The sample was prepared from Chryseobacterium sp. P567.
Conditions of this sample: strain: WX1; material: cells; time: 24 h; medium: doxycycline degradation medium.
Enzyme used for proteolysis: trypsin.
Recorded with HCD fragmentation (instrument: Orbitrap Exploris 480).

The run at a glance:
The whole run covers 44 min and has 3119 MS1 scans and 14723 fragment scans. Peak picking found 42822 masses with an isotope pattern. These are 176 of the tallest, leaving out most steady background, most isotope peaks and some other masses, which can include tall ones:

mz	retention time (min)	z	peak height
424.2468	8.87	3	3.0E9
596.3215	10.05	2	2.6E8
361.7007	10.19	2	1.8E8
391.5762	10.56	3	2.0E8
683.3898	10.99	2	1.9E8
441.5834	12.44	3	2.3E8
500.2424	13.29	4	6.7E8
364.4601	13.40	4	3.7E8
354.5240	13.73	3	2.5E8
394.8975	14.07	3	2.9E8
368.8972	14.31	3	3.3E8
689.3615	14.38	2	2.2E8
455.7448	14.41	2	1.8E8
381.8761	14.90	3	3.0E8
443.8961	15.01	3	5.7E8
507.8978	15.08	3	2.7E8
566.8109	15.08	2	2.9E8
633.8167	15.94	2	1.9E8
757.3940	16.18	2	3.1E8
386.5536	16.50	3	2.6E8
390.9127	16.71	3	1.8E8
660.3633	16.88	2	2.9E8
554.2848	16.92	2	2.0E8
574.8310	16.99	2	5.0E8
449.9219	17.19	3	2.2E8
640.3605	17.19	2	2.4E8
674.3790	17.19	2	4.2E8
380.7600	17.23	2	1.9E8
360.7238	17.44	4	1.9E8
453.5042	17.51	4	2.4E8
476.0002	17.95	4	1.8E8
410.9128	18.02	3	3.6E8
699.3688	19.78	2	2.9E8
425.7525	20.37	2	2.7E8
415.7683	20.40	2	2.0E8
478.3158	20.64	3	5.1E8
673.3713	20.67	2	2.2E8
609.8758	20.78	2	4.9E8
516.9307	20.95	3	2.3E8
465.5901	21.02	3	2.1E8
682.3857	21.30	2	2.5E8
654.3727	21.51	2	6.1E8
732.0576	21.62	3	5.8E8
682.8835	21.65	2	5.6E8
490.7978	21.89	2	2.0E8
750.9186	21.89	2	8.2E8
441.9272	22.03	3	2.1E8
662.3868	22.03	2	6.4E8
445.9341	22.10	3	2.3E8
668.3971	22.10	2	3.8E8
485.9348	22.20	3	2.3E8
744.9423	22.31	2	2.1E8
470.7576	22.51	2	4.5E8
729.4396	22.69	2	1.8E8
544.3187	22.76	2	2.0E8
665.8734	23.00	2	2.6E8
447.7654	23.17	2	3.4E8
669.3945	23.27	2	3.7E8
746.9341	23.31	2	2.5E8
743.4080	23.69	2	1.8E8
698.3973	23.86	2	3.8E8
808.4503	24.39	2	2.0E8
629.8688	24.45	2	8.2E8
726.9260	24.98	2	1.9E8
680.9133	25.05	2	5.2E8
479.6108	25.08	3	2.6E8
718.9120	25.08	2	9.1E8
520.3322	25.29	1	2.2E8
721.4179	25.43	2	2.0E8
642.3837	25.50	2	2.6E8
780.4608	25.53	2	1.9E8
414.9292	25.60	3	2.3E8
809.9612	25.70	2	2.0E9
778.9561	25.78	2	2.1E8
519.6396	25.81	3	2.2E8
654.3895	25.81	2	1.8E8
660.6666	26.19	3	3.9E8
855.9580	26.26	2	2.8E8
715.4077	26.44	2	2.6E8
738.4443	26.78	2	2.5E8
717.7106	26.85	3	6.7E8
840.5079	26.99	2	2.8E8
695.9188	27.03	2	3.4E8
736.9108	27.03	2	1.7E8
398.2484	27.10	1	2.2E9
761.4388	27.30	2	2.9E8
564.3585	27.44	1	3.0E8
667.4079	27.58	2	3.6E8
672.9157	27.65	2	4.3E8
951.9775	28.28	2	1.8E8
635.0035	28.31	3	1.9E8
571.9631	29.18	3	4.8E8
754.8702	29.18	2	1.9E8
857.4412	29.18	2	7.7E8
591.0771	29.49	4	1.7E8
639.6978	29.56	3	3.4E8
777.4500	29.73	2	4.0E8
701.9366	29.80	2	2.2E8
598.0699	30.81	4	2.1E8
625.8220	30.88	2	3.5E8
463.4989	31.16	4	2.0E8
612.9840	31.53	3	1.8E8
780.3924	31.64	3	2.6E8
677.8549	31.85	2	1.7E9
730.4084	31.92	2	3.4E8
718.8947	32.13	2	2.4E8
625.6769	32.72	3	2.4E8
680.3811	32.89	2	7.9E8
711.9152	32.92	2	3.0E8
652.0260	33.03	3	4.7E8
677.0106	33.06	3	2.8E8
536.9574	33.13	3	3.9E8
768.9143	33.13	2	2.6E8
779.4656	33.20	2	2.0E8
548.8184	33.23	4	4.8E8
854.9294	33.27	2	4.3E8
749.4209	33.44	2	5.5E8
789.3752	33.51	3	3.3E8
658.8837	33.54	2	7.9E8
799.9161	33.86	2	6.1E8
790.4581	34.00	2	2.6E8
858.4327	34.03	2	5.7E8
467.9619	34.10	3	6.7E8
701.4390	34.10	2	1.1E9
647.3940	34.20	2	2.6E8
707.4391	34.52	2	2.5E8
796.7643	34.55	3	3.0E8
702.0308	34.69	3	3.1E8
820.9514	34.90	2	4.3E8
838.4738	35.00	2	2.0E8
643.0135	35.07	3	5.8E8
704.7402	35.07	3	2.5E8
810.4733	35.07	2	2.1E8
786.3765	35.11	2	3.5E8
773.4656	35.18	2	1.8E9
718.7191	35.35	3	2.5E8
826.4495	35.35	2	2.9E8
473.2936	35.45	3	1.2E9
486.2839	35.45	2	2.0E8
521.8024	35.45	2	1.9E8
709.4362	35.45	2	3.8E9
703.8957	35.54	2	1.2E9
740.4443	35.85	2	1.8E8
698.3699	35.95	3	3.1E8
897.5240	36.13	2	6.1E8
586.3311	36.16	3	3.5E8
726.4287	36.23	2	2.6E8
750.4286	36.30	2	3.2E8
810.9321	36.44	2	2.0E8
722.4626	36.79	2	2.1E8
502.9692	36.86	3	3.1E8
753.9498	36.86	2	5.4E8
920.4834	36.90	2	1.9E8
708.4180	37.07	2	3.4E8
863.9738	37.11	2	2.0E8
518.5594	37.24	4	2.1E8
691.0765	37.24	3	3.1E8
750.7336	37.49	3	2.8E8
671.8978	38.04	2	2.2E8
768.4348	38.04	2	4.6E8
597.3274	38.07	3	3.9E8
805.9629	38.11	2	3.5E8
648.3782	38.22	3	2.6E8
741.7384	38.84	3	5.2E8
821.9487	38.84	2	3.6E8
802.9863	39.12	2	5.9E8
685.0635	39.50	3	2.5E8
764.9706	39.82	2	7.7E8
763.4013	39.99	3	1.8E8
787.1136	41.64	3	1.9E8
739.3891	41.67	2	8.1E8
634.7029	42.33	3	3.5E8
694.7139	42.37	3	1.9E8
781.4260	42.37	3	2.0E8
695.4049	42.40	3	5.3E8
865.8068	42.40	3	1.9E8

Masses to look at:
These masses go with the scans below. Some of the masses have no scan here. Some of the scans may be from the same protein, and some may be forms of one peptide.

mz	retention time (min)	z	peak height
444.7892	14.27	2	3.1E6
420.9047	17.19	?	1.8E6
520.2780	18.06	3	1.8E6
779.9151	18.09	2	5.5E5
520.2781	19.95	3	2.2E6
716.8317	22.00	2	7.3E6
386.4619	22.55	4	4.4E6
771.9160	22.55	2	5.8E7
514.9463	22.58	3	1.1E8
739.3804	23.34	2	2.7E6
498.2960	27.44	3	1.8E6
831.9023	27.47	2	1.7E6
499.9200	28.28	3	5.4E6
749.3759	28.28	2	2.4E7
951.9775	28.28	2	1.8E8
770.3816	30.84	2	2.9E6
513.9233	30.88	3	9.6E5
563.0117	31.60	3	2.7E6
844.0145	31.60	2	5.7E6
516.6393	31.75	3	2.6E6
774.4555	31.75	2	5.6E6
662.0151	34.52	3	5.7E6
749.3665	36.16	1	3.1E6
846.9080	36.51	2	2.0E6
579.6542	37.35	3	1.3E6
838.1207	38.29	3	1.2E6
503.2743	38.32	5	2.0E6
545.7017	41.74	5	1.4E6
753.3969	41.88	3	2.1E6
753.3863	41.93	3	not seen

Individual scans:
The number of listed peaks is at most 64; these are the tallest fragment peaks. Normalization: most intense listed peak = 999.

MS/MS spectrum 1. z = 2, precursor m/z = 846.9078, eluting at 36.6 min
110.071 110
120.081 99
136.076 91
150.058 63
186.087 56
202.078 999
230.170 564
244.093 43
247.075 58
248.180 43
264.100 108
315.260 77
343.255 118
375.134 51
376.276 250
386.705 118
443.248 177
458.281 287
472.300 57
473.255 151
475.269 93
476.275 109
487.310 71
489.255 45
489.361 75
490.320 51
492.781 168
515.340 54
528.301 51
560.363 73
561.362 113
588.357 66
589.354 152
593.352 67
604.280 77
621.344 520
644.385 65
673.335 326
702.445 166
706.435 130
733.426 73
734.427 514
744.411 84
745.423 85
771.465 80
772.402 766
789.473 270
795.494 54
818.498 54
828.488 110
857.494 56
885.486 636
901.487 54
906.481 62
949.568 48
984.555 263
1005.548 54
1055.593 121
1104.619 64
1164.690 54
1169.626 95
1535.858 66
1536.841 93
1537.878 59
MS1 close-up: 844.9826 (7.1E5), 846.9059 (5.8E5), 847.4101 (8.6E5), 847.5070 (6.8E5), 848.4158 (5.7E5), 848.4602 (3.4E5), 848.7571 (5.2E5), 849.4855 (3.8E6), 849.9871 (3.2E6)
Best candidate: [TMT6plex]-AGDAEVIVAGGMENM
Probability: 0.99
From: a variant or close relative of acetyl-CoA C-acetyltransferase (EU348_02640, A0A411DIA1, Chryseobacterium indologenes)
Matched peaks: y1 150.058, internal-AGG 186.087, cleaved tag 230.170, internal-GDA 244.093, y2-NH3 247.075, y2 264.100, y3-H2O 375.134, b3 473.255, b5 673.335, a6 744.411, b6 772.402, a7 857.494, b7 885.486, b8 984.555, b9 1055.593, b11 1169.626

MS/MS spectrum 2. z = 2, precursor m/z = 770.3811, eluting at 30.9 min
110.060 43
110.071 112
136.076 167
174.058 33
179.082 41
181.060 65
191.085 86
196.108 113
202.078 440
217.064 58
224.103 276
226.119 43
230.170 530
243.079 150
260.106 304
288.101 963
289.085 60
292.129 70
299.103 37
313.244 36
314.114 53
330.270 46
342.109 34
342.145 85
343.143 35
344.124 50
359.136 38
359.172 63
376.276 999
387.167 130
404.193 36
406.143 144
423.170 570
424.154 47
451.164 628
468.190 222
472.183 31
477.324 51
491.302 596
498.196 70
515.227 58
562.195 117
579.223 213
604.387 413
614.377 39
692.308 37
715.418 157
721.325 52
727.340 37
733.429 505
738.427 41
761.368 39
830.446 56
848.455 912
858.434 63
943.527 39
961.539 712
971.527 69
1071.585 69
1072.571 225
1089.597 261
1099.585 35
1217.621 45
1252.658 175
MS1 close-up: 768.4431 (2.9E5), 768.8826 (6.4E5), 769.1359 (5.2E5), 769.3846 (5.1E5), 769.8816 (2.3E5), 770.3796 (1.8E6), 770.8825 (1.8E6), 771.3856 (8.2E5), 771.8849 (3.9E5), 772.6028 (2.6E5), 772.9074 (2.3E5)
Best candidate: [Acetyl]-MNYQLDEIDK[TMT6plex]
Probability: 0.99
From: AsnC family transcriptional regulator (EG352_19950, A0A1Z3W8L0, Chryseobacterium indologenes)
Matched peaks: imm(Y) 136.076, b1 174.058, cleaved tag 230.170, a2 260.106, b2 288.101, internal-YQ 292.129, y1 376.276, a3 423.170, b3 451.164, y2 491.302, b4-NH3 562.195, b4 579.223, y3 604.387, b5 692.308, y4-H2O 715.418, y4 733.429, y5-H2O 830.446, y5 848.455, y6-H2O 943.527, y6 961.539, y7-H2O 1071.585, y7-NH3 1072.571, y7 1089.597, y8 1252.658

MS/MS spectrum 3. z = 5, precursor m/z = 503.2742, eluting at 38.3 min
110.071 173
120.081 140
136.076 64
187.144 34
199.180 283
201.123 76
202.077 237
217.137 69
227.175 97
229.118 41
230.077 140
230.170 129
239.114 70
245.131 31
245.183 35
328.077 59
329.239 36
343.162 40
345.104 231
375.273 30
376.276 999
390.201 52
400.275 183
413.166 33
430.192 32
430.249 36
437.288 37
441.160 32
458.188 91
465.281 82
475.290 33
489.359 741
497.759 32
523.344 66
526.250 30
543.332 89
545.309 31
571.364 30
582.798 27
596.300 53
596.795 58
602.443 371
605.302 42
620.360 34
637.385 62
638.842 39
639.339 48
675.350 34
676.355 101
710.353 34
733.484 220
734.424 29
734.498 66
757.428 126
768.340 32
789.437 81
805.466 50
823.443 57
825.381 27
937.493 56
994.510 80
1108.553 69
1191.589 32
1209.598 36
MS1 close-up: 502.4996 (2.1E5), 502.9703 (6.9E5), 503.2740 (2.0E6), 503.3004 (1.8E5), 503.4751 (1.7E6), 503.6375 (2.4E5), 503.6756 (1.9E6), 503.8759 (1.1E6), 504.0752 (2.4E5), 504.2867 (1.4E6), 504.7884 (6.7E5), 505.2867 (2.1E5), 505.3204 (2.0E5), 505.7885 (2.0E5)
Best candidate: IITHPNFNGNTLDNDIMLIK[TMT6plex]
Probability: 0.99
From: Trypsin (P00761, Sus scrofa), a common contaminant
Matched peaks: imm(H) 110.071, imm(F) 120.081, a2 199.180, internal-LD-CO 201.123, internal-IM-CO 217.137, b2 227.175, internal-LD 229.118, internal-DN 230.077, cleaved tag 230.170, internal-TH 239.114, internal-IM 245.131, y2^2+ 245.183, internal-LDN 343.162, internal-DND 345.104, y1 376.276, a4 437.288, internal-LDND 458.188, b4 465.281, y2 489.359, b9^2+ 497.759, b11-H2O^2+ 596.300, b11-NH3^2+ 596.795, y3 602.443, b11^2+ 605.302, b13-H2O^2+ 710.353, y4 733.484, b7 823.443, b15-NH3^2+ 825.381, b8 937.493, b9 994.510, b10 1108.553, b11-H2O 1191.589, b11 1209.598

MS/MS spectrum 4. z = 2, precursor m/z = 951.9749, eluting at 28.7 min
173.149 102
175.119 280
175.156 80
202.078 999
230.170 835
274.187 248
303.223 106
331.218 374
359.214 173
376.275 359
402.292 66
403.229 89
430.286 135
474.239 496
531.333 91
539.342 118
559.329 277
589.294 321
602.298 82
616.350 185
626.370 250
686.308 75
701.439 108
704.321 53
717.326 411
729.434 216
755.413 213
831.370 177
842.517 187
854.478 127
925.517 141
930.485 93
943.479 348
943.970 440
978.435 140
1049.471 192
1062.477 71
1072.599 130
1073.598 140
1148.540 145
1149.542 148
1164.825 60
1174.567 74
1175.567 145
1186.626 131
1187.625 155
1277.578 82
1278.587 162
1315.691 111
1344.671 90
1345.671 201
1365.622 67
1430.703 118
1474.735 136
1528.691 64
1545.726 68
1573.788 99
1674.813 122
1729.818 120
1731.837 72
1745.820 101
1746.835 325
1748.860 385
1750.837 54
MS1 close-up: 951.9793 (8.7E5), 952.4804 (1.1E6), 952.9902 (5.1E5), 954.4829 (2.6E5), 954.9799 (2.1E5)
Best candidate: [TMT6plex]-EDQDNFAVESYK[TMT6plex]
Probability: 0.99
From: a variant or close relative of acetyl-CoA C-acetyltransferase (EU348_02640, A0A411DIA1, Chryseobacterium indologenes)
Matched peaks: cleaved tag 230.170, a1 331.218, b1 359.214, y1 376.275, b2 474.239, y2 539.342, b3 602.298, y3 626.370, b4 717.326, y4 755.413, b5 831.370, y5 854.478, y6 925.517, b6 978.435, b7 1049.471, b8 1148.540, b8 13C 1149.542, y8 1186.626, y8 13C 1187.625, b9 1277.578

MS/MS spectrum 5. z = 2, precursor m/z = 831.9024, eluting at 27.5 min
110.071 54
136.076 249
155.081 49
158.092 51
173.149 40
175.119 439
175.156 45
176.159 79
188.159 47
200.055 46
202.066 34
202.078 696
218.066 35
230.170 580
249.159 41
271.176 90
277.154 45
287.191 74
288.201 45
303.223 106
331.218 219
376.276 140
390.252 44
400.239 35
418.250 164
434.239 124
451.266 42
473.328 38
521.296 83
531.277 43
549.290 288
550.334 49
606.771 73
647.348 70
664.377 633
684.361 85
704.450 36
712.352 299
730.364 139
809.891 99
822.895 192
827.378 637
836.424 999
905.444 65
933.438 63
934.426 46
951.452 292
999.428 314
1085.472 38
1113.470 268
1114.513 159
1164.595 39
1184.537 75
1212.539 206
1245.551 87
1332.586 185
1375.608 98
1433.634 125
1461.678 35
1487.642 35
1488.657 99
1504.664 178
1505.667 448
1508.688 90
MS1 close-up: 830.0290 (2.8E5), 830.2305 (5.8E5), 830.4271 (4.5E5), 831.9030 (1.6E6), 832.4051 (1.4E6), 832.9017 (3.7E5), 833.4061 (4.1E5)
Best candidate: [TMT6plex]-TSMYN[Deamidated]GDNVYLR
Probability: 0.99
From: DNA-binding protein (AOB46_16145, A0A0N0ZTD9, Chryseobacterium indologenes)
Matched peaks: imm(Y) 136.076, y1-NH3 158.092, y1 175.119, cleaved tag 230.170, internal-YL-CO 249.159, y2-NH3 271.176, internal-YL 277.154, y2 288.201, a1 303.223, b1 331.218, a2 390.252, b2-H2O 400.239, b2 418.250, y3-NH3 434.239, y3 451.266, a3 521.296, b3-H2O 531.277, b3 549.290, y4 550.334, y5-NH3 647.348, y5 664.377, a4 684.361, b4 712.352, prec-H2O^2+ 822.895, b5 827.378, y7 836.424, y8-H2O 933.438, y8-NH3 934.426, y8 951.452, b7 999.428, a8 1085.472, b8 1113.470, y9 1114.513, a9 1184.537, b9 1212.539, y10 1245.551, y11 1332.586, b10 1375.608

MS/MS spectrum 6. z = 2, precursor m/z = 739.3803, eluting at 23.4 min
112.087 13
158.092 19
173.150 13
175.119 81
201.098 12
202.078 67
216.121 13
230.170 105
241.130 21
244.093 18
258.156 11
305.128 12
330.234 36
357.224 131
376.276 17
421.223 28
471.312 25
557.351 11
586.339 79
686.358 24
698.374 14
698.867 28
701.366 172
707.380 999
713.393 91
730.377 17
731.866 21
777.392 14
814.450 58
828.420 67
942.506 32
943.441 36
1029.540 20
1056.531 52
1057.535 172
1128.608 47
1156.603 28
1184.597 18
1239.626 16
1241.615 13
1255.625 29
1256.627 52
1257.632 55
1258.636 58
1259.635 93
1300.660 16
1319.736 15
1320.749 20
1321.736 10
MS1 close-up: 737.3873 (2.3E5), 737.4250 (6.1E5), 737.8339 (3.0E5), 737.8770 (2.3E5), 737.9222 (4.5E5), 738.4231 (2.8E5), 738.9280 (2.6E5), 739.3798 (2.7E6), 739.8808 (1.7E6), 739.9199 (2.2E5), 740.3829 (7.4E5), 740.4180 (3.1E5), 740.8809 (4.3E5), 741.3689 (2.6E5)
Best candidate: [TMT6plex]-QIDDIQDVM[Oxidation]R
Probability: 0.99
From: AsnC family transcriptional regulator (EG352_19950, A0A1Z3W8L0, Chryseobacterium indologenes)
Matched peaks: imm(R-NH3) 112.087, y1-NH3 158.092, y1 175.119, cleaved tag 230.170, y2-CH4SO 258.156, y2-NH3 305.128, a1 330.234, y3-CH4SO 357.224, y3 421.223, b2 471.312, b3 586.339, b4 701.366, prec-CH4SO^2+ 707.380, y6-CH4SO 713.393, prec-H2O^2+ 730.377, y6 777.392, b5 814.450, y7-CH4SO 828.420, b6 942.506, y8-CH4SO 943.441, a7 1029.540, y9-CH4SO 1056.531, b7 1057.535, a8 1128.608, b8 1156.603

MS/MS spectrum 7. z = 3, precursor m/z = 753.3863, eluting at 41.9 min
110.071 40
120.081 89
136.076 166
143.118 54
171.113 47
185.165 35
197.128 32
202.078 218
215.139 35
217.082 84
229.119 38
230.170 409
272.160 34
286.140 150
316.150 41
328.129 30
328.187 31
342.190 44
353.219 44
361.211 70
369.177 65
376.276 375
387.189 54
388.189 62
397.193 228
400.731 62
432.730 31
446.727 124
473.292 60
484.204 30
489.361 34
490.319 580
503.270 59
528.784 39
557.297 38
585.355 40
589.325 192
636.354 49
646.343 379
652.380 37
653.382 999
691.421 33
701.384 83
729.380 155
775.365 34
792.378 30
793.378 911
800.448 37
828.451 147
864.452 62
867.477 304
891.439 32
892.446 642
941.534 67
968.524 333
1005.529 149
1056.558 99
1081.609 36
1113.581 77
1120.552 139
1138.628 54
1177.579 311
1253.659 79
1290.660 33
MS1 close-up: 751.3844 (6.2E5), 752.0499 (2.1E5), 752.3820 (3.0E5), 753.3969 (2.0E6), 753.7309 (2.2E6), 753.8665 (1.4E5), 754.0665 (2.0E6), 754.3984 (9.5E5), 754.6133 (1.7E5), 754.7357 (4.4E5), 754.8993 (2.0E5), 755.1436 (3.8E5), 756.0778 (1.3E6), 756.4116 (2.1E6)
Best candidate: [TMT6plex]-MQ[Deamidated]DGMVLDGLTDVYNK[TMT6plex]
Probability: 0.80
Lower-ranked matches: [TMT6plex]-MQDGMVLDGLTDVYNK[TMT6plex] with an M+1 precursor 0.10
The 1 Da shift has two readings: isotope or deamidation.
From: a variant or close relative of acetyl-CoA C-acetyltransferase (EU348_02640, A0A411DIA1, Chryseobacterium indologenes)
Matched peaks (first sequence): imm(Y) 136.076, cleaved tag 230.170, internal-GLT 272.160, internal-LDG 286.140, internal-TDV 316.150, internal-VLD 328.187, b1 361.211, y1 376.276, internal-DGLT 387.189, y2-NH3 473.292, y2 490.319, y3-NH3 636.354, y3 653.382, y5 867.477, y6 968.524, y7 1081.609, y8 1138.628, y9 1253.659

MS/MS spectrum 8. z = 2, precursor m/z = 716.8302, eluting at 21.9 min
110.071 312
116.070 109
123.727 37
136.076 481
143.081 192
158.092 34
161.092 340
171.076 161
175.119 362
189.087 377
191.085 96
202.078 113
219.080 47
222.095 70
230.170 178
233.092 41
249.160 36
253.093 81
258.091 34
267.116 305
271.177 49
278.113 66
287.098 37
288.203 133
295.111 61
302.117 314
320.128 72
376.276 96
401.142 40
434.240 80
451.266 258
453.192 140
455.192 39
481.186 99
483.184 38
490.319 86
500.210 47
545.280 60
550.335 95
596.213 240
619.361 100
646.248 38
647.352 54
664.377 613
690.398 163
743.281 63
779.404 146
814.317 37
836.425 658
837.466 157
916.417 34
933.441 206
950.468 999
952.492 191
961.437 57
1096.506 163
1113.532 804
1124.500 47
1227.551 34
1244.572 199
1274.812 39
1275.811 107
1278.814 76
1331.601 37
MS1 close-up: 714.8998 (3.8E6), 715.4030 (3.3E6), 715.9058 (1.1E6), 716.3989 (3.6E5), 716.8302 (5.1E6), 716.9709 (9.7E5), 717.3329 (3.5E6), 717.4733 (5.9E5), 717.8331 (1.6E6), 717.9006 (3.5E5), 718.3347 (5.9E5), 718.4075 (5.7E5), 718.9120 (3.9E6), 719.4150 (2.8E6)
Against scan 5, this peptide measures about 230.14 Da lighter. Recurring here: that scan's y1, y2, y3, y4, y5 and y7.
Best candidate: TSMYNGDNVYLR
Probability: 0.99
From: DNA-binding protein (AOB46_16145, A0A0N0ZTD9, Chryseobacterium indologenes)
Matched peaks: imm(Y) 136.076, y1-NH3 158.092, a2 161.092, b2-H2O 171.076, y1 175.119, b2 189.087, internal-SM-CO 191.085, internal-SM 219.080, internal-MY-CO 267.116, y2-NH3 271.177, internal-YN 278.113, internal-NGD 287.098, y2 288.203, internal-MY 295.111, b3-H2O 302.117, b3 320.128, internal-NGDN 401.142, y3-NH3 434.240, y3 451.266, y4 550.335, y5-NH3 647.352, y5 664.377, y6 779.404, y7 836.425, y8-NH3 933.441, y8 950.468, y9-NH3 1096.506, y9 1113.532, y10-NH3 1227.551, y10 1244.572, y11 1331.601

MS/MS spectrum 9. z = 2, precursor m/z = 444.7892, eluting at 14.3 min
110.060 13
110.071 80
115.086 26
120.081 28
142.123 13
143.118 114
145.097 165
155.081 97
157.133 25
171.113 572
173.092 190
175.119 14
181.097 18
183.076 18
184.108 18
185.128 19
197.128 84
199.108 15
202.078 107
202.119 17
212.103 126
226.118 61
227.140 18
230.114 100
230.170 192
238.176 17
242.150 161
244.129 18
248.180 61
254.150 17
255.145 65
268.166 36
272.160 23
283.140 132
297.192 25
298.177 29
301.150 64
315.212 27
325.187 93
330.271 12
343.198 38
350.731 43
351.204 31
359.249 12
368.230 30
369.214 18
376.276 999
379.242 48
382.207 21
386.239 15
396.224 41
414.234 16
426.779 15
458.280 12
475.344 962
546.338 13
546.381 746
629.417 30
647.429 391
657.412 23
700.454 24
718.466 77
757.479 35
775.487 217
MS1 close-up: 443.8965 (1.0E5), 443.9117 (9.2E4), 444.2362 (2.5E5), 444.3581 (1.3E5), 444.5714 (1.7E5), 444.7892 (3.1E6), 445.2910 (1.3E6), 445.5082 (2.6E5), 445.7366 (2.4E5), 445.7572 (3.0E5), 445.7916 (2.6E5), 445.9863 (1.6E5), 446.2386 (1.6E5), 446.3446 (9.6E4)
Best candidate: LGATAVK[TMT6plex]
Probability: 0.99
From: acetyl-CoA C-acetyltransferase (EU348_02640, A0A411DIA1, Chryseobacterium indologenes)
Matched peaks: a2 143.118, internal-AT-CO 145.097, internal-AT-H2O 155.081, b2 171.113, internal-AT 173.092, internal-GAT-H2O 212.103, internal-ATA-H2O 226.118, internal-GAT 230.114, cleaved tag 230.170, b3 242.150, internal-ATA 244.129, internal-TAV-H2O 254.150, internal-TAV 272.160, internal-GATA 301.150, y4-H2O^2+ 315.212, b4-H2O 325.187, b4 343.198, y5-H2O^2+ 350.731, y1-NH3 359.249, y1 376.276, y6-H2O^2+ 379.242, a5 386.239, b5-H2O 396.224, b5 414.234, y2 475.344, y3 546.381, y4-H2O 629.417, y4 647.429, y5-H2O 700.454, y5 718.466, y6-H2O 757.479, y6 775.487

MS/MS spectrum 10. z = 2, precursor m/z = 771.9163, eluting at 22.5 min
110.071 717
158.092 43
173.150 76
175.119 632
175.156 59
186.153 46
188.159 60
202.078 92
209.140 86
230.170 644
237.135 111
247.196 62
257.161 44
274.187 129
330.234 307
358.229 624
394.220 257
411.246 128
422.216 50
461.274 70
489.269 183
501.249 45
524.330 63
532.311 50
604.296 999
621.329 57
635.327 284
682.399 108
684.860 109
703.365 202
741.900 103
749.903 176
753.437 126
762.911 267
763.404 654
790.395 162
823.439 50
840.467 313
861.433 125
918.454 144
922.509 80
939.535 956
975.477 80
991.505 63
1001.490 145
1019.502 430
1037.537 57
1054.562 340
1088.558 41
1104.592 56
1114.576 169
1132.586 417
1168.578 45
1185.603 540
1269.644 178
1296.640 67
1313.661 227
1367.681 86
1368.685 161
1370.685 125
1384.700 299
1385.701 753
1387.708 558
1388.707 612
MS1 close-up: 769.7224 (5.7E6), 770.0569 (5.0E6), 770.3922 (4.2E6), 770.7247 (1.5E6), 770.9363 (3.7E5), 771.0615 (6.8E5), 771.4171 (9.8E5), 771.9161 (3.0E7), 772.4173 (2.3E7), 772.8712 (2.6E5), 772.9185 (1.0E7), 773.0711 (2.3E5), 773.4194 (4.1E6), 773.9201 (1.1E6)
Best candidate: [TMT6plex]-QMDVSAGTIHVR
Probability: 0.99
From: AsnC family transcriptional regulator (EG352_19950, A0A1Z3W8L0, Chryseobacterium indologenes)
Matched peaks: imm(H) 110.071, y1-NH3 158.092, y1 175.119, internal-HV-CO 209.140, cleaved tag 230.170, internal-HV 237.135, y2-NH3 257.161, y2 274.187, a1 330.234, b1 358.229, y3-NH3 394.220, y3 411.246, a2 461.274, b2 489.269, y4 524.330, b3 604.296, b10^2+ 635.327, y6 682.399, b11^2+ 684.860, b4 703.365, y7 753.437, prec-H2O^2+ 762.911, prec-NH3^2+ 763.404, b5 790.395, y8-NH3 823.439, y8 840.467, b6 861.433, b7 918.454, y9-NH3 922.509, y9 939.535, a8 991.505, b8-H2O 1001.490, b8 1019.502, y10-NH3 1037.537, y10 1054.562, a9 1104.592, b9-H2O 1114.576, b9 1132.586, y11-NH3 1168.578, y11 1185.603, b10 1269.644

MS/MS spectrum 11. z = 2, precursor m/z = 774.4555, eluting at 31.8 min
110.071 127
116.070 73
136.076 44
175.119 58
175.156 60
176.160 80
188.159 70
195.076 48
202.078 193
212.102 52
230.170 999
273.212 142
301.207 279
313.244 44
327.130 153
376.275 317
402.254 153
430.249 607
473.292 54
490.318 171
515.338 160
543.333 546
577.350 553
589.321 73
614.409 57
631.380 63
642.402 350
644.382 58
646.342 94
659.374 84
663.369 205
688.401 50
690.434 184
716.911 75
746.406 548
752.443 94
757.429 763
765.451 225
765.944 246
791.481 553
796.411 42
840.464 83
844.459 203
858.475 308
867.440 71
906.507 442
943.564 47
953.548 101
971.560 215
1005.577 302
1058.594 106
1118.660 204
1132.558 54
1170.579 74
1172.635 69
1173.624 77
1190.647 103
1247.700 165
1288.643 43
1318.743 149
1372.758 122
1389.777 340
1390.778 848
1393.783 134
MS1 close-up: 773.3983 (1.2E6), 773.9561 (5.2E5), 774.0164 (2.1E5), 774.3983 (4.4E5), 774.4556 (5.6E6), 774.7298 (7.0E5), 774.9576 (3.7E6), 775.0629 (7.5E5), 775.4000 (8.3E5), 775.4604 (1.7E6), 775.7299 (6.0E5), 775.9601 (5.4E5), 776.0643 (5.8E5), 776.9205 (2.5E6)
Best candidate: [TMT6plex]-AELVN[Deamidated]TISNK[TMT6plex]
Probability: 0.99
From: DNA-binding protein (AOB46_16145, A0A0N0ZTD9, Chryseobacterium indologenes)
Matched peaks: cleaved tag 230.170, a1 273.212, b1 301.207, y1 376.275, a2 402.254, b2 430.249, y2-NH3 473.292, y2 490.318, a3 515.338, b3 543.333, y3 577.350, a4 614.409, b4 642.402, y4 690.434, b5 757.429, prec-H2O^2+ 765.451, prec-NH3^2+ 765.944, y5 791.481, b6-H2O 840.464, b6 858.475, y6 906.507, a7 943.564, b7-H2O 953.548, b7 971.560, y7 1005.577, b8 1058.594, y8 1118.660, b9 1172.635, y9 1247.700

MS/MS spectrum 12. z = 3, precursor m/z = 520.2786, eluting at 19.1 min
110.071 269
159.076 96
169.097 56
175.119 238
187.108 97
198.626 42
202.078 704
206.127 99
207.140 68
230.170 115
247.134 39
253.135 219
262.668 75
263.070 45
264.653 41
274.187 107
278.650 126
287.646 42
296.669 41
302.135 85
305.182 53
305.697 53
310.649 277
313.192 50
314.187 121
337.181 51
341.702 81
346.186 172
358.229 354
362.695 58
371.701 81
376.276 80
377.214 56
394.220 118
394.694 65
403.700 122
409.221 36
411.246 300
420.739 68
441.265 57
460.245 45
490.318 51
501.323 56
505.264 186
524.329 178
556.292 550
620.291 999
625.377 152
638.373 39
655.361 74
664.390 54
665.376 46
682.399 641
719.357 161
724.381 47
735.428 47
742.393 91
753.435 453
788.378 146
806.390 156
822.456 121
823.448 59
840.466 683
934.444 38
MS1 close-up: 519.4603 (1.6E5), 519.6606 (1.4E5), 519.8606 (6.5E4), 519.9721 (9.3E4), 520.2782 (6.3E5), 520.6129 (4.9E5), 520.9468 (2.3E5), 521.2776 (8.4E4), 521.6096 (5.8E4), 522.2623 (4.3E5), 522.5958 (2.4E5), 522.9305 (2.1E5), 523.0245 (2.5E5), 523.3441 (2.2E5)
Relative to scan 10, the neutral mass is about 16.00 Da heavier. Recurring here: scan 10's b1, y1, y2, y3, y4, y6, y7 and y8. Shifted by that mass: scan 10's b2 to 505.264, b3 to 620.291, b4 to 719.357, b5 to 806.390, b7 to 934.444.
Best candidate: [TMT6plex]-QM[Oxidation]DVSAGTIHVR
Probability: 0.99
From: AsnC family transcriptional regulator (EG352_19950, A0A1Z3W8L0, Chryseobacterium indologenes)
Matched peaks: imm(H) 110.071, internal-SA 159.076, internal-VS-H2O 169.097, y1 175.119, internal-VS 187.108, y3^2+ 206.127, cleaved tag 230.170, y4^2+ 262.668, internal-M[Oxidation]D 263.070, y2 274.187, internal-DVS 302.135, y5^2+ 313.192, y6^2+ 341.702, b1 358.229, y3-NH3 394.220, internal-GTIH 409.221, y3 411.246, y8^2+ 420.739, b2-CH4SO 441.265, b2 505.264, y4 524.329, b3-CH4SO 556.292, b3 620.291, y5 625.377, b4-CH4SO 655.361, y6-H2O 664.390, y6-NH3 665.376, y6 682.399, b4 719.357, y7-H2O 735.428, b5-CH4SO 742.393, y7 753.435, b5-H2O 788.378, b5 806.390, y8-H2O 822.456, y8-NH3 823.448, y8 840.466, b7 934.444

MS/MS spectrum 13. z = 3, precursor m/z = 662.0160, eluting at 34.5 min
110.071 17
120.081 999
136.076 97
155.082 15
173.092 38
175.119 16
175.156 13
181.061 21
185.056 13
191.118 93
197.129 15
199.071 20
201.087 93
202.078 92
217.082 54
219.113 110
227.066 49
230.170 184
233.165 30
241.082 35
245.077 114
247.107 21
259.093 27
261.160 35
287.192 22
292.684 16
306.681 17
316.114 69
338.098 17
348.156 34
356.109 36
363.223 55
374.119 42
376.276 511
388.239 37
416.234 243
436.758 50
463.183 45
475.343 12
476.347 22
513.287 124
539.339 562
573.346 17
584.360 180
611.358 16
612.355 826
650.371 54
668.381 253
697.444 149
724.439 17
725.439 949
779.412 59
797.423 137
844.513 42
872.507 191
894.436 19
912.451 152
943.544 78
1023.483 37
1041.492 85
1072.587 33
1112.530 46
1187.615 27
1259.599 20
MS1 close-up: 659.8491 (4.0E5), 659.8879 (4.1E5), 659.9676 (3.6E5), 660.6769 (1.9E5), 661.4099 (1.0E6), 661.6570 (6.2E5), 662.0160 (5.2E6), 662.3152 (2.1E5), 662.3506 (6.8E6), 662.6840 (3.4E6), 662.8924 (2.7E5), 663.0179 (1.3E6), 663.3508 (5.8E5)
Best candidate: [TMT6plex]-GEPVIFAEDEEYK[TMT6plex]
Probability: 0.99
From: acetyl-CoA C-acetyltransferase (EU348_02640, A0A411DIA1, Chryseobacterium indologenes)
Matched peaks: imm(F) 120.081, imm(Y) 136.076, internal-AE-CO 173.092, internal-FA-CO 191.118, internal-PV 197.129, internal-AE 201.087, internal-ED-CO 217.082, internal-FA 219.113, internal-ED-H2O 227.066, cleaved tag 230.170, internal-IF-CO 233.165, internal-EE-H2O 241.082, internal-ED 245.077, internal-EE 259.093, internal-IF 261.160, b1 287.192, internal-AED 316.114, internal-FAE 348.156, internal-EDE-H2O 356.109, internal-EDE 374.119, y1 376.276, a2 388.239, b2 416.234, internal-FAED 463.183, b3 513.287, y2 539.339, a4 584.360, b4 612.355, y3-H2O 650.371, y3 668.381, a5 697.444, b5 725.439, y4-H2O 779.412, y4 797.423, a6 844.513, b6 872.507, y5-H2O 894.436, y5 912.451, b7 943.544, y6-H2O 1023.483, y6 1041.492, b8 1072.587, y7 1112.530, b9 1187.615, y8 1259.599

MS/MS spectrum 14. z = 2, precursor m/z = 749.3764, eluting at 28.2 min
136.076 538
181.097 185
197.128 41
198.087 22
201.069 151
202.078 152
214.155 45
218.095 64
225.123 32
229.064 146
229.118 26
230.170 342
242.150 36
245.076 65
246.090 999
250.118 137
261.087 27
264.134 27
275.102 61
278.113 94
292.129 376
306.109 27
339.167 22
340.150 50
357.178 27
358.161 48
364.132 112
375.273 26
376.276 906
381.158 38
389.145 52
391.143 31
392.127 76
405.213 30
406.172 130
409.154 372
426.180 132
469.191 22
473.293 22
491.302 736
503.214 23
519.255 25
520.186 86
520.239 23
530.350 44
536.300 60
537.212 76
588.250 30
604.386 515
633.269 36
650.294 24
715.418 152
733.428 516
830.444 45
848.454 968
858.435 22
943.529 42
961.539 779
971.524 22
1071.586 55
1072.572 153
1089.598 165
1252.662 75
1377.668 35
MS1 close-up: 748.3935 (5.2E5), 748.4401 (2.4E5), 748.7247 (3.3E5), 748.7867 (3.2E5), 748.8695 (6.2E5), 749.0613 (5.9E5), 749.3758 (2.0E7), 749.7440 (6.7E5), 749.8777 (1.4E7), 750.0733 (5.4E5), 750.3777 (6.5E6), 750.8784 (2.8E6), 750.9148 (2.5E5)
Compared with scan 2, the neutral mass is about 42.01 Da lighter. Recurring here: scan 2's y1, y2, y3, y4, y5, y6, y7 and y8. Shifted by that mass: scan 2's b2 to 246.090, b3 to 409.154, b4 to 537.212, b5 to 650.294.
Best candidate: MNYQLDEIDK[TMT6plex]
Probability: 0.99
From: AsnC family transcriptional regulator (EG352_19950, A0A1Z3W8L0, Chryseobacterium indologenes)
Matched peaks: imm(Y) 136.076, internal-QL-CO 214.155, a2 218.095, b2-NH3 229.064, internal-LD 229.118, cleaved tag 230.170, internal-QL 242.150, internal-DE 245.076, b2 246.090, internal-NY-CO 250.118, internal-YQ-CO 264.134, internal-NY 278.113, internal-YQ 292.129, internal-LDE-H2O 340.150, internal-QLD 357.178, internal-LDE 358.161, y1 376.276, a3 381.158, b3-H2O 391.143, b3-NH3 392.127, internal-YQL 405.213, internal-NYQ 406.172, b3 409.154, y2-H2O 473.293, y2 491.302, internal-NYQL 519.255, b4-NH3 520.186, internal-YQLD 520.239, y7-H2O^2+ 536.300, b4 537.212, y3 604.386, b5-NH3 633.269, b5 650.294, y4-H2O 715.418, y4 733.428, y5-H2O 830.444, y5 848.454, y6-H2O 943.529, y6 961.539, y7-H2O 1071.586, y7-NH3 1072.572, y7 1089.598, y8 1252.662

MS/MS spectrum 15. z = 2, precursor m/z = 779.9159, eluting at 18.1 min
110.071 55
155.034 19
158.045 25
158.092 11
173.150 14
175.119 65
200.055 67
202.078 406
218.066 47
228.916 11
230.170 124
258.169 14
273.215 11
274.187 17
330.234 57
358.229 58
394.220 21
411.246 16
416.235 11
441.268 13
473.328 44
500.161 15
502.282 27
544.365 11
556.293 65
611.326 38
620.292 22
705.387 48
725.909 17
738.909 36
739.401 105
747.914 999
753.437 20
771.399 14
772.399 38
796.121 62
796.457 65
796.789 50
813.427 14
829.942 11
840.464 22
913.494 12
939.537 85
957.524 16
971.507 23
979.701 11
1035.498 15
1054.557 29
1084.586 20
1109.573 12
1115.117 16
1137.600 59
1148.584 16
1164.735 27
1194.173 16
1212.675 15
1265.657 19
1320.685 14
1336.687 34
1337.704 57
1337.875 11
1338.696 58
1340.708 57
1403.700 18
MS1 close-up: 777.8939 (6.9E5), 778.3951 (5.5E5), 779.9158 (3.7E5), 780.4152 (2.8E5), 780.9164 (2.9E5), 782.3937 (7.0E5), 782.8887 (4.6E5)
Same neutral mass as scan 12, at another charge. The peaks in common include scan 12's b1, b3, y1, y2, y3, y7 and y8.
Best candidate: [TMT6plex]-QM[Oxidation]DVSAGTIHVR
Probability: 0.99
From: AsnC family transcriptional regulator (EG352_19950, A0A1Z3W8L0, Chryseobacterium indologenes)
Matched peaks: imm(H) 110.071, y1-NH3 158.092, y1 175.119, cleaved tag 230.170, y2 274.187, a1 330.234, b1 358.229, y3-NH3 394.220, y3 411.246, b2-CH4SO 441.268, b3-CH4SO 556.293, b3 620.292, prec-CH4SO^2+ 747.914, y7 753.437, prec-NH3^2+ 771.399, b6-CH4SO 813.427, y8 840.464, y9 939.537, b8 1035.498, y10 1054.557, b9-CH4SO 1084.586, y11-CH4SO 1137.600, b9 1148.584

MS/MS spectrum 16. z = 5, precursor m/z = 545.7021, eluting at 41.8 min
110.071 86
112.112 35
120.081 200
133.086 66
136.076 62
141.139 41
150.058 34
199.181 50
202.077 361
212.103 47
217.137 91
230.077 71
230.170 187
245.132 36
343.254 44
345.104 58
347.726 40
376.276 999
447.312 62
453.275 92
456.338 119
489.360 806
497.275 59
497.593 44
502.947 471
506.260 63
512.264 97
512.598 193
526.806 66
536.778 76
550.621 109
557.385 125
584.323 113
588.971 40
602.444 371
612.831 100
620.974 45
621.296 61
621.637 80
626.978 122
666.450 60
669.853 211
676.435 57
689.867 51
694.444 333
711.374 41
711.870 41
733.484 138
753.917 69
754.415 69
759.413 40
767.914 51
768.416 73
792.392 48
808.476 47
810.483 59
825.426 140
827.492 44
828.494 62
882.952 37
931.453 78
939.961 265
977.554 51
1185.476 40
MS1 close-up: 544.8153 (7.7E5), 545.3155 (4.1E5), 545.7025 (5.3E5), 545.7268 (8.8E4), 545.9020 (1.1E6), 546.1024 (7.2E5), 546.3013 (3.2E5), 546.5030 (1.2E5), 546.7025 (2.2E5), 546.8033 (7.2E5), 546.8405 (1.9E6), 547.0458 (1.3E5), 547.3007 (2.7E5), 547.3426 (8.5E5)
Best candidate: [TMT6plex]-IITHPNFN[Ammonia-loss]GNTLDNDIMLIK[TMT6plex]
Probability: 0.35
Lower-ranked matches: [TMT6plex]-IITHPNFNGN[Ammonia-loss]TLDNDIMLIK[TMT6plex] 0.35; something unlisted 0.30
The peaks do not settle the modification site.
From: Trypsin (P00761, Sus scrofa), a common contaminant, if the peptide is right
Matched peaks (first sequence): imm(H) 110.071, imm(F) 120.081, internal-PN 212.103, internal-IM-CO 217.137, internal-DN 230.077, cleaved tag 230.170, internal-IM 245.132, b1 343.254, internal-DND 345.104, b4^2+ 347.726, y1 376.276, b6^2+ 453.275, b2 456.338, y2 489.360, b7^2+ 526.806, b3 557.385, y3 602.444, a4 666.450, b4-H2O 676.435, b4 694.444, b11^2+ 711.374, b11^2+ 13C 711.870, y4 733.484, b12^2+ 767.914, b12^2+ 13C 768.416, b13^2+ 825.426, b15-NH3^2+ 931.453, b15^2+ 939.961

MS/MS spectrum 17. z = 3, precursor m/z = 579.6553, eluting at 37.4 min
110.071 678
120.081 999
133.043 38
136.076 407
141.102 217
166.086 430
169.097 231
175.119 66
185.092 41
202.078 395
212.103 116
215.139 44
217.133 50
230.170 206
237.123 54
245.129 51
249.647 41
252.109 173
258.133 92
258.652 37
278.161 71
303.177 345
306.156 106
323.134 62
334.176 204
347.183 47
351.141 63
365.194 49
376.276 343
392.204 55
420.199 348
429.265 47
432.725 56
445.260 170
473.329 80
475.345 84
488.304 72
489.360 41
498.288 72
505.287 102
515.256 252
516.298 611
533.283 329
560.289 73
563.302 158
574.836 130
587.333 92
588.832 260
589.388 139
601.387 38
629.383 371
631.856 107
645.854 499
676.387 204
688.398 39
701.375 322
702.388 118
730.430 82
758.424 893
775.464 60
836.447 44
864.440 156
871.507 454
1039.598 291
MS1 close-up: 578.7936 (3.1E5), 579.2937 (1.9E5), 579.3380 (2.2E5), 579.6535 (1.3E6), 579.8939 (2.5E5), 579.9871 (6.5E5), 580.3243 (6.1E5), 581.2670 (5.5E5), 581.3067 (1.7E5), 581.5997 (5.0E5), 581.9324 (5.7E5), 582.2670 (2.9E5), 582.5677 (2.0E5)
Best candidate: [TMT6plex]-NTAIEIPAHNIPAF
Probability: 0.99
From: DNA-binding protein (AOB46_16145, A0A0N0ZTD9, Chryseobacterium indologenes)
Matched peaks: imm(H) 110.071, imm(F) 120.081, internal-PA-CO 141.102, y1 166.086, internal-PA 169.097, cleaved tag 230.170, y2 237.123, internal-HN 252.109, internal-PAH 306.156, y3 334.176, internal-HNI 365.194, internal-PAHN 420.199, b2 445.260, a3 488.304, b3-H2O 498.288, b3 516.298, internal-PAHNI 533.283, b9^2+ 588.832, a4 601.387, b4 629.383, b10^2+ 645.854, b11^2+ 702.388, a5 730.430, b5 758.424, b6 871.507, b8 1039.598

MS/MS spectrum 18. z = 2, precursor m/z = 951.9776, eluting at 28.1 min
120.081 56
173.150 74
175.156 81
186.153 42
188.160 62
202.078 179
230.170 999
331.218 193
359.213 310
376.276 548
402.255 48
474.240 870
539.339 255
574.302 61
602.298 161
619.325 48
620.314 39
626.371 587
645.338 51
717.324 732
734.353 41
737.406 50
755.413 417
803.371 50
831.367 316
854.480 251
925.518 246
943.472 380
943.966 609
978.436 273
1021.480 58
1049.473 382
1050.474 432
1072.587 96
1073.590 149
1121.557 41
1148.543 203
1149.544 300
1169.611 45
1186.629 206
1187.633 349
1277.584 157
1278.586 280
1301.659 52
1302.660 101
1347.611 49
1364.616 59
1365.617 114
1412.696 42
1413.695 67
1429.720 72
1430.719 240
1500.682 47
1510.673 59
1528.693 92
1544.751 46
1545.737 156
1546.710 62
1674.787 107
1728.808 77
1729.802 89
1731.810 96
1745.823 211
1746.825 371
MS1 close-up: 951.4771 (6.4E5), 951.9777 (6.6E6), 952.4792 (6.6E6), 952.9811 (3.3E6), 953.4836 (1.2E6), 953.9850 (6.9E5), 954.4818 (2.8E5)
The same precursor as scan 4. The peaks in common include scan 4's b9, y1, y2, y3, y4, y5, y6 and y8.
Best candidate: [TMT6plex]-EDQDNFAVESYK[TMT6plex]
Probability: 0.99
From: a variant or close relative of acetyl-CoA C-acetyltransferase (EU348_02640, A0A411DIA1, Chryseobacterium indologenes)
Matched peaks: imm(F) 120.081, cleaved tag 230.170, a1 331.218, b1 359.213, y1 376.276, b2 474.240, y2 539.339, a3 574.302, b3 602.298, y3 626.371, b4 717.324, y4-H2O 737.406, y4 755.413, a5 803.371, b5 831.367, y5 854.480, y6 925.518, prec-NH3^2+ 943.472, prec-NH3^2+ 13C 943.966, b6 978.436, a7 1021.480, b7 1049.473, b7 13C 1050.474, y7 1072.587, b8 1148.543, y8-NH3 1169.611, y8 1186.629, b9 1277.584, y9 1301.659, b10 1364.616, y10-NH3 1412.696, y10-NH3 13C 1413.695, y10 1429.720, y11 1544.751

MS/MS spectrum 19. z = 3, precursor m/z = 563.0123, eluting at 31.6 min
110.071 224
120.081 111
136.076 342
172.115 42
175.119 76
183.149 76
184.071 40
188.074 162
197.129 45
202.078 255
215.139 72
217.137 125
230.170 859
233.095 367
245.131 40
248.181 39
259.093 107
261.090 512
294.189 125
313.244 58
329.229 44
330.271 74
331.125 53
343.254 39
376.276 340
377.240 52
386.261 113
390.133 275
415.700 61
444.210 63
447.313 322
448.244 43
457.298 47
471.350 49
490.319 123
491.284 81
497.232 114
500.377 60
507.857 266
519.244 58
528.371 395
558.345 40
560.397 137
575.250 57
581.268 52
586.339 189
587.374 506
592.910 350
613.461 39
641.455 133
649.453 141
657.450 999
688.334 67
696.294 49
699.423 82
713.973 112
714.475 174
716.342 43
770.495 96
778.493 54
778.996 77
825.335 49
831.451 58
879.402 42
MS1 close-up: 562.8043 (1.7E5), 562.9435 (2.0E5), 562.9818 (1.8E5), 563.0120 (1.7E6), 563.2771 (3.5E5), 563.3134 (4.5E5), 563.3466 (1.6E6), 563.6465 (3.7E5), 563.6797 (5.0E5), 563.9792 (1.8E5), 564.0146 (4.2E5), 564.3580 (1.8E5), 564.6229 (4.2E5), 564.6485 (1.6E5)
Best candidate: MEELGLK[TMT6plex]PLAK[TMT6plex]
Probability: 0.99
From: acetyl-CoA C-acetyltransferase (EU348_02640, A0A411DIA1, Chryseobacterium indologenes)
Matched peaks: cleaved tag 230.170, a2 233.095, b2 261.090, y4^2+ 329.229, y1 376.276, b3 390.133, y2 447.313, y5^2+ 507.857, internal-GLK[TMT6plex] 528.371, y3 560.397, y7^2+ 592.910, internal-LGLK[TMT6plex] 641.455, y8^2+ 649.453, y4 657.450, y9^2+ 713.973, y9^2+ 13C 714.475, y10^2+ 778.493, y10^2+ 13C 778.996

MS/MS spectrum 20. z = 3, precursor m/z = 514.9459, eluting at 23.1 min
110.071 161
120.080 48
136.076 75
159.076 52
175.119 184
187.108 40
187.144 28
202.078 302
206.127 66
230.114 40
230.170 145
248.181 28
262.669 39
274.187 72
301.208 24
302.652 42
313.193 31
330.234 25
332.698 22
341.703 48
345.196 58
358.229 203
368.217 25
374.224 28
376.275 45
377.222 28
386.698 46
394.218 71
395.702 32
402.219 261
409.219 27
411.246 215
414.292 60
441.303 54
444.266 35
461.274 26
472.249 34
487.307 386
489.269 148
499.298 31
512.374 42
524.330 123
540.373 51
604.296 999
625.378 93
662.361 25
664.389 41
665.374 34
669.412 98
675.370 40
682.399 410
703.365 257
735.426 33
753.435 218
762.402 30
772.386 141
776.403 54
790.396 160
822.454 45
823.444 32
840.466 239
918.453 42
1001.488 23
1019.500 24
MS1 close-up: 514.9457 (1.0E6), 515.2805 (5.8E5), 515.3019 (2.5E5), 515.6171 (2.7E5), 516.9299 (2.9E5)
Same neutral mass as scan 10, at another charge. Shared peaks include scan 10's b8, y1, y2, y3, y4, y6, y7 and y8.
Best candidate: [TMT6plex]-QMDVSAGTIHVR
Probability: 0.99
From: AsnC family transcriptional regulator (EG352_19950, A0A1Z3W8L0, Chryseobacterium indologenes)
Matched peaks: imm(H) 110.071, internal-SA 159.076, y1 175.119, internal-VS 187.108, y3^2+ 206.127, internal-AGT 230.114, cleaved tag 230.170, y4^2+ 262.669, y2 274.187, y5^2+ 313.193, a1 330.234, y6-H2O^2+ 332.698, y6^2+ 341.703, b1 358.229, y7-H2O^2+ 368.217, y7^2+ 377.222, y3-NH3 394.218, internal-GTIH 409.219, y3 411.246, a2 461.274, b2 489.269, y4 524.330, b3 604.296, y5 625.378, y6-H2O 664.389, y6-NH3 665.374, a4 675.370, y6 682.399, b4 703.365, y7-H2O 735.426, y7 753.435, a5 762.402, b5-H2O 772.386, b5 790.396, y8-H2O 822.454, y8-NH3 823.444, y8 840.466, b7 918.453, b8-H2O 1001.488, b8 1019.500

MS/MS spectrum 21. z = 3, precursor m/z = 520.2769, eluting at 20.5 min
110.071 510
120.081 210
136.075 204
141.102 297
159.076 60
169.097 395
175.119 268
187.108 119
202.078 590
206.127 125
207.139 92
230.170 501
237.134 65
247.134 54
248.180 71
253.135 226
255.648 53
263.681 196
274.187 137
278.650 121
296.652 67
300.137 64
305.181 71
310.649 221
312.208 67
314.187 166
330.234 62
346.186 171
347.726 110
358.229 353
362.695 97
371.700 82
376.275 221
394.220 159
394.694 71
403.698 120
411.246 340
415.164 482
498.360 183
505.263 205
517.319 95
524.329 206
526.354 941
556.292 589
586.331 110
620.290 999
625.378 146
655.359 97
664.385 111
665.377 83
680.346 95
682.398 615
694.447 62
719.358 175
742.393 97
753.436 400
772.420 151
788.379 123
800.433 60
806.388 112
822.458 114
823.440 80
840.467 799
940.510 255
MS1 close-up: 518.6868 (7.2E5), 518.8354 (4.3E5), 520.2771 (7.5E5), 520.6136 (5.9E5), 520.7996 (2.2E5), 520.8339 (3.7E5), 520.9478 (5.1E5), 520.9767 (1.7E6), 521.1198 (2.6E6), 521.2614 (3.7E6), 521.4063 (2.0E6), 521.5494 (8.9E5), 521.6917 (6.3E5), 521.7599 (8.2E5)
The same precursor as scan 12. Shared peaks include scan 12's y2, y3, y3^2+, y4, y5, y6, y7 and y8.
Best candidate: [TMT6plex]-QM[Oxidation]DVSAGTIHVR
Probability: 0.99
From: AsnC family transcriptional regulator (EG352_19950, A0A1Z3W8L0, Chryseobacterium indologenes)
Matched peaks: imm(H) 110.071, internal-SA 159.076, internal-VS-H2O 169.097, y1 175.119, internal-VS 187.108, y3^2+ 206.127, cleaved tag 230.170, internal-HV 237.134, y2 274.187, a1 330.234, b1 358.229, y3-NH3 394.220, y3 411.246, b2 505.263, y4 524.329, b3-CH4SO 556.292, b3 620.290, y5 625.378, b4-CH4SO 655.359, y6-H2O 664.385, y6-NH3 665.377, y6 682.398, b4 719.358, b5-CH4SO 742.393, y7 753.436, b5-H2O 788.379, b5 806.388, y8-H2O 822.458, y8-NH3 823.440, y8 840.467

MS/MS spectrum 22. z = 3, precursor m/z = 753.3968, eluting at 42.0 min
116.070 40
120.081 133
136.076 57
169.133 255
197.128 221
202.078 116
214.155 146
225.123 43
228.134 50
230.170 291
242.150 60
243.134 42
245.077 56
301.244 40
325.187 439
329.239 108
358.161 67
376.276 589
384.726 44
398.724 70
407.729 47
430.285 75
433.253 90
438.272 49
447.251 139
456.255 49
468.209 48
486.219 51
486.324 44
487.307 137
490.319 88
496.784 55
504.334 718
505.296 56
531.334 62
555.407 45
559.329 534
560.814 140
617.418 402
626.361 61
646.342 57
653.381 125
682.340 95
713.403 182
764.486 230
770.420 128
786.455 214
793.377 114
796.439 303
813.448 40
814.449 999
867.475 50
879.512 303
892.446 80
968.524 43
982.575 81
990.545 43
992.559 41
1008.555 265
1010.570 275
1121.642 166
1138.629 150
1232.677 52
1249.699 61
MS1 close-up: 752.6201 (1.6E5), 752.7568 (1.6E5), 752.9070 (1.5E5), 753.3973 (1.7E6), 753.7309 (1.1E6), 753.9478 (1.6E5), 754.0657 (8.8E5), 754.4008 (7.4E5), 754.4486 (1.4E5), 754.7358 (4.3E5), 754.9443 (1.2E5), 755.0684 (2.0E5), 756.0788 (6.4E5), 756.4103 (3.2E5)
Best candidate: [TMT6plex]-MLDGM[Oxidation]VLDGLTDVYNK[TMT6plex]
Probability: 0.95
From: acetyl-CoA C-acetyltransferase (EU348_02640, A0A411DIA1, Chryseobacterium indologenes)
Matched peaks: imm(Y) 136.076, cleaved tag 230.170, y1 376.276, y2 490.319, y8-H2O^2+ 560.814, b4 646.342, y3 653.381, b5 793.377, y5 867.475, b6 892.446, y6 968.524, y8 1138.629
Probably co-isolated: [TMT6plex]-VTEPGTPVQLEDFLQK[TMT6plex], charge 3, m/z 753.76; its peaks: b2 430.285, y2 504.334, b3 559.329, y3 617.418, b5 713.403, y4 764.486, b6 814.449, y5 879.512, y6 1008.555, b8 1010.570, y7 1121.642, y8 1249.699

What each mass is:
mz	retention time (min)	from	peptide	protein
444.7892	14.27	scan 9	LGATAVK[TMT6plex]	acetyl-CoA C-acetyltransferase (A0A411DIA1)
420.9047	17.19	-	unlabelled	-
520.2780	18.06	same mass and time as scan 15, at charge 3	[TMT6plex]-QM[Oxidation]DVSAGTIHVR	AsnC family transcriptional regulator (A0A1Z3W8L0)
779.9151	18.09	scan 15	[TMT6plex]-QM[Oxidation]DVSAGTIHVR	AsnC family transcriptional regulator (A0A1Z3W8L0)
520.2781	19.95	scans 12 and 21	[TMT6plex]-QM[Oxidation]DVSAGTIHVR	AsnC family transcriptional regulator (A0A1Z3W8L0)
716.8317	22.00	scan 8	TSMYNGDNVYLR	DNA-binding protein (A0A0N0ZTD9)
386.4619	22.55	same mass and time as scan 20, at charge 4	[TMT6plex]-QMDVSAGTIHVR	AsnC family transcriptional regulator (A0A1Z3W8L0)
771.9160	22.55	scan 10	[TMT6plex]-QMDVSAGTIHVR	AsnC family transcriptional regulator (A0A1Z3W8L0)
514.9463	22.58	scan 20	[TMT6plex]-QMDVSAGTIHVR	AsnC family transcriptional regulator (A0A1Z3W8L0)
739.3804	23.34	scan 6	[TMT6plex]-QIDDIQDVM[Oxidation]R	AsnC family transcriptional regulator (A0A1Z3W8L0)
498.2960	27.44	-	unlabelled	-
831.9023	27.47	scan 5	[TMT6plex]-TSMYN[Deamidated]GDNVYLR	DNA-binding protein (A0A0N0ZTD9)
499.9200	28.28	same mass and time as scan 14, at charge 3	MNYQLDEIDK[TMT6plex]	AsnC family transcriptional regulator (A0A1Z3W8L0)
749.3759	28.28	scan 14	MNYQLDEIDK[TMT6plex]	AsnC family transcriptional regulator (A0A1Z3W8L0)
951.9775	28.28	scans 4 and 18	[TMT6plex]-EDQDNFAVESYK[TMT6plex]	a variant or close relative of acetyl-CoA C-acetyltransferase (A0A411DIA1)
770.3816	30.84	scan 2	[Acetyl]-MNYQLDEIDK[TMT6plex]	AsnC family transcriptional regulator (A0A1Z3W8L0)
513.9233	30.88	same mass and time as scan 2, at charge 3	[Acetyl]-MNYQLDEIDK[TMT6plex]	AsnC family transcriptional regulator (A0A1Z3W8L0)
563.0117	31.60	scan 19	MEELGLK[TMT6plex]PLAK[TMT6plex]	acetyl-CoA C-acetyltransferase (A0A411DIA1)
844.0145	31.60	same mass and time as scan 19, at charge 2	MEELGLK[TMT6plex]PLAK[TMT6plex]	acetyl-CoA C-acetyltransferase (A0A411DIA1)
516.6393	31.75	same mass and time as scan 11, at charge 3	[TMT6plex]-AELVN[Deamidated]TISNK[TMT6plex]	DNA-binding protein (A0A0N0ZTD9)
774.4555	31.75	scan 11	[TMT6plex]-AELVN[Deamidated]TISNK[TMT6plex]	DNA-binding protein (A0A0N0ZTD9)
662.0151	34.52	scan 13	[TMT6plex]-GEPVIFAEDEEYK[TMT6plex]	acetyl-CoA C-acetyltransferase (A0A411DIA1)
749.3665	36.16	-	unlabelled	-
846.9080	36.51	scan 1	[TMT6plex]-AGDAEVIVAGGMENM	a variant or close relative of acetyl-CoA C-acetyltransferase (A0A411DIA1)
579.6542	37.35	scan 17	[TMT6plex]-NTAIEIPAHNIPAF	DNA-binding protein (A0A0N0ZTD9)
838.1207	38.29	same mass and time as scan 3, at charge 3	IITHPNFNGNTLDNDIMLIK[TMT6plex]	Trypsin (P00761) of Sus scrofa, a contaminant
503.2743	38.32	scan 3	IITHPNFNGNTLDNDIMLIK[TMT6plex]	Trypsin (P00761) of Sus scrofa, a contaminant
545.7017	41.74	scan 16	[TMT6plex]-IITHPNFN[Ammonia-loss]GNTLDNDIMLIK[TMT6plex] (only a guess)	Trypsin (P00761) of Sus scrofa, a contaminant, if the peptide is right
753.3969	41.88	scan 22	[TMT6plex]-MLDGM[Oxidation]VLDGLTDVYNK[TMT6plex]	acetyl-CoA C-acetyltransferase (A0A411DIA1)
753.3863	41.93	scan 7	[TMT6plex]-MQ[Deamidated]DGMVLDGLTDVYNK[TMT6plex] (uncertain)	a variant or close relative of acetyl-CoA C-acetyltransferase (A0A411DIA1)

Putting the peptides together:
- Scans 1, 4, 7, 9, 13, 18, 19 and 22: 7 peptides of acetyl-CoA C-acetyltransferase (EU348_02640, A0A411DIA1, Chryseobacterium indologenes) or of its close relatives.
- Scans 2, 6, 10, 12, 14, 15, 20 and 21: 3 peptides of AsnC family transcriptional regulator (EG352_19950, A0A1Z3W8L0, Chryseobacterium indologenes). These scans cover residues 1-10, 30-41 and 124-133 of its 156 residues.
- Scans 5, 8, 11 and 17: 3 peptides of DNA-binding protein (AOB46_16145, A0A0N0ZTD9, Chryseobacterium indologenes). These scans cover residues 4-13, 34-45 and 66-79 of its 96 residues.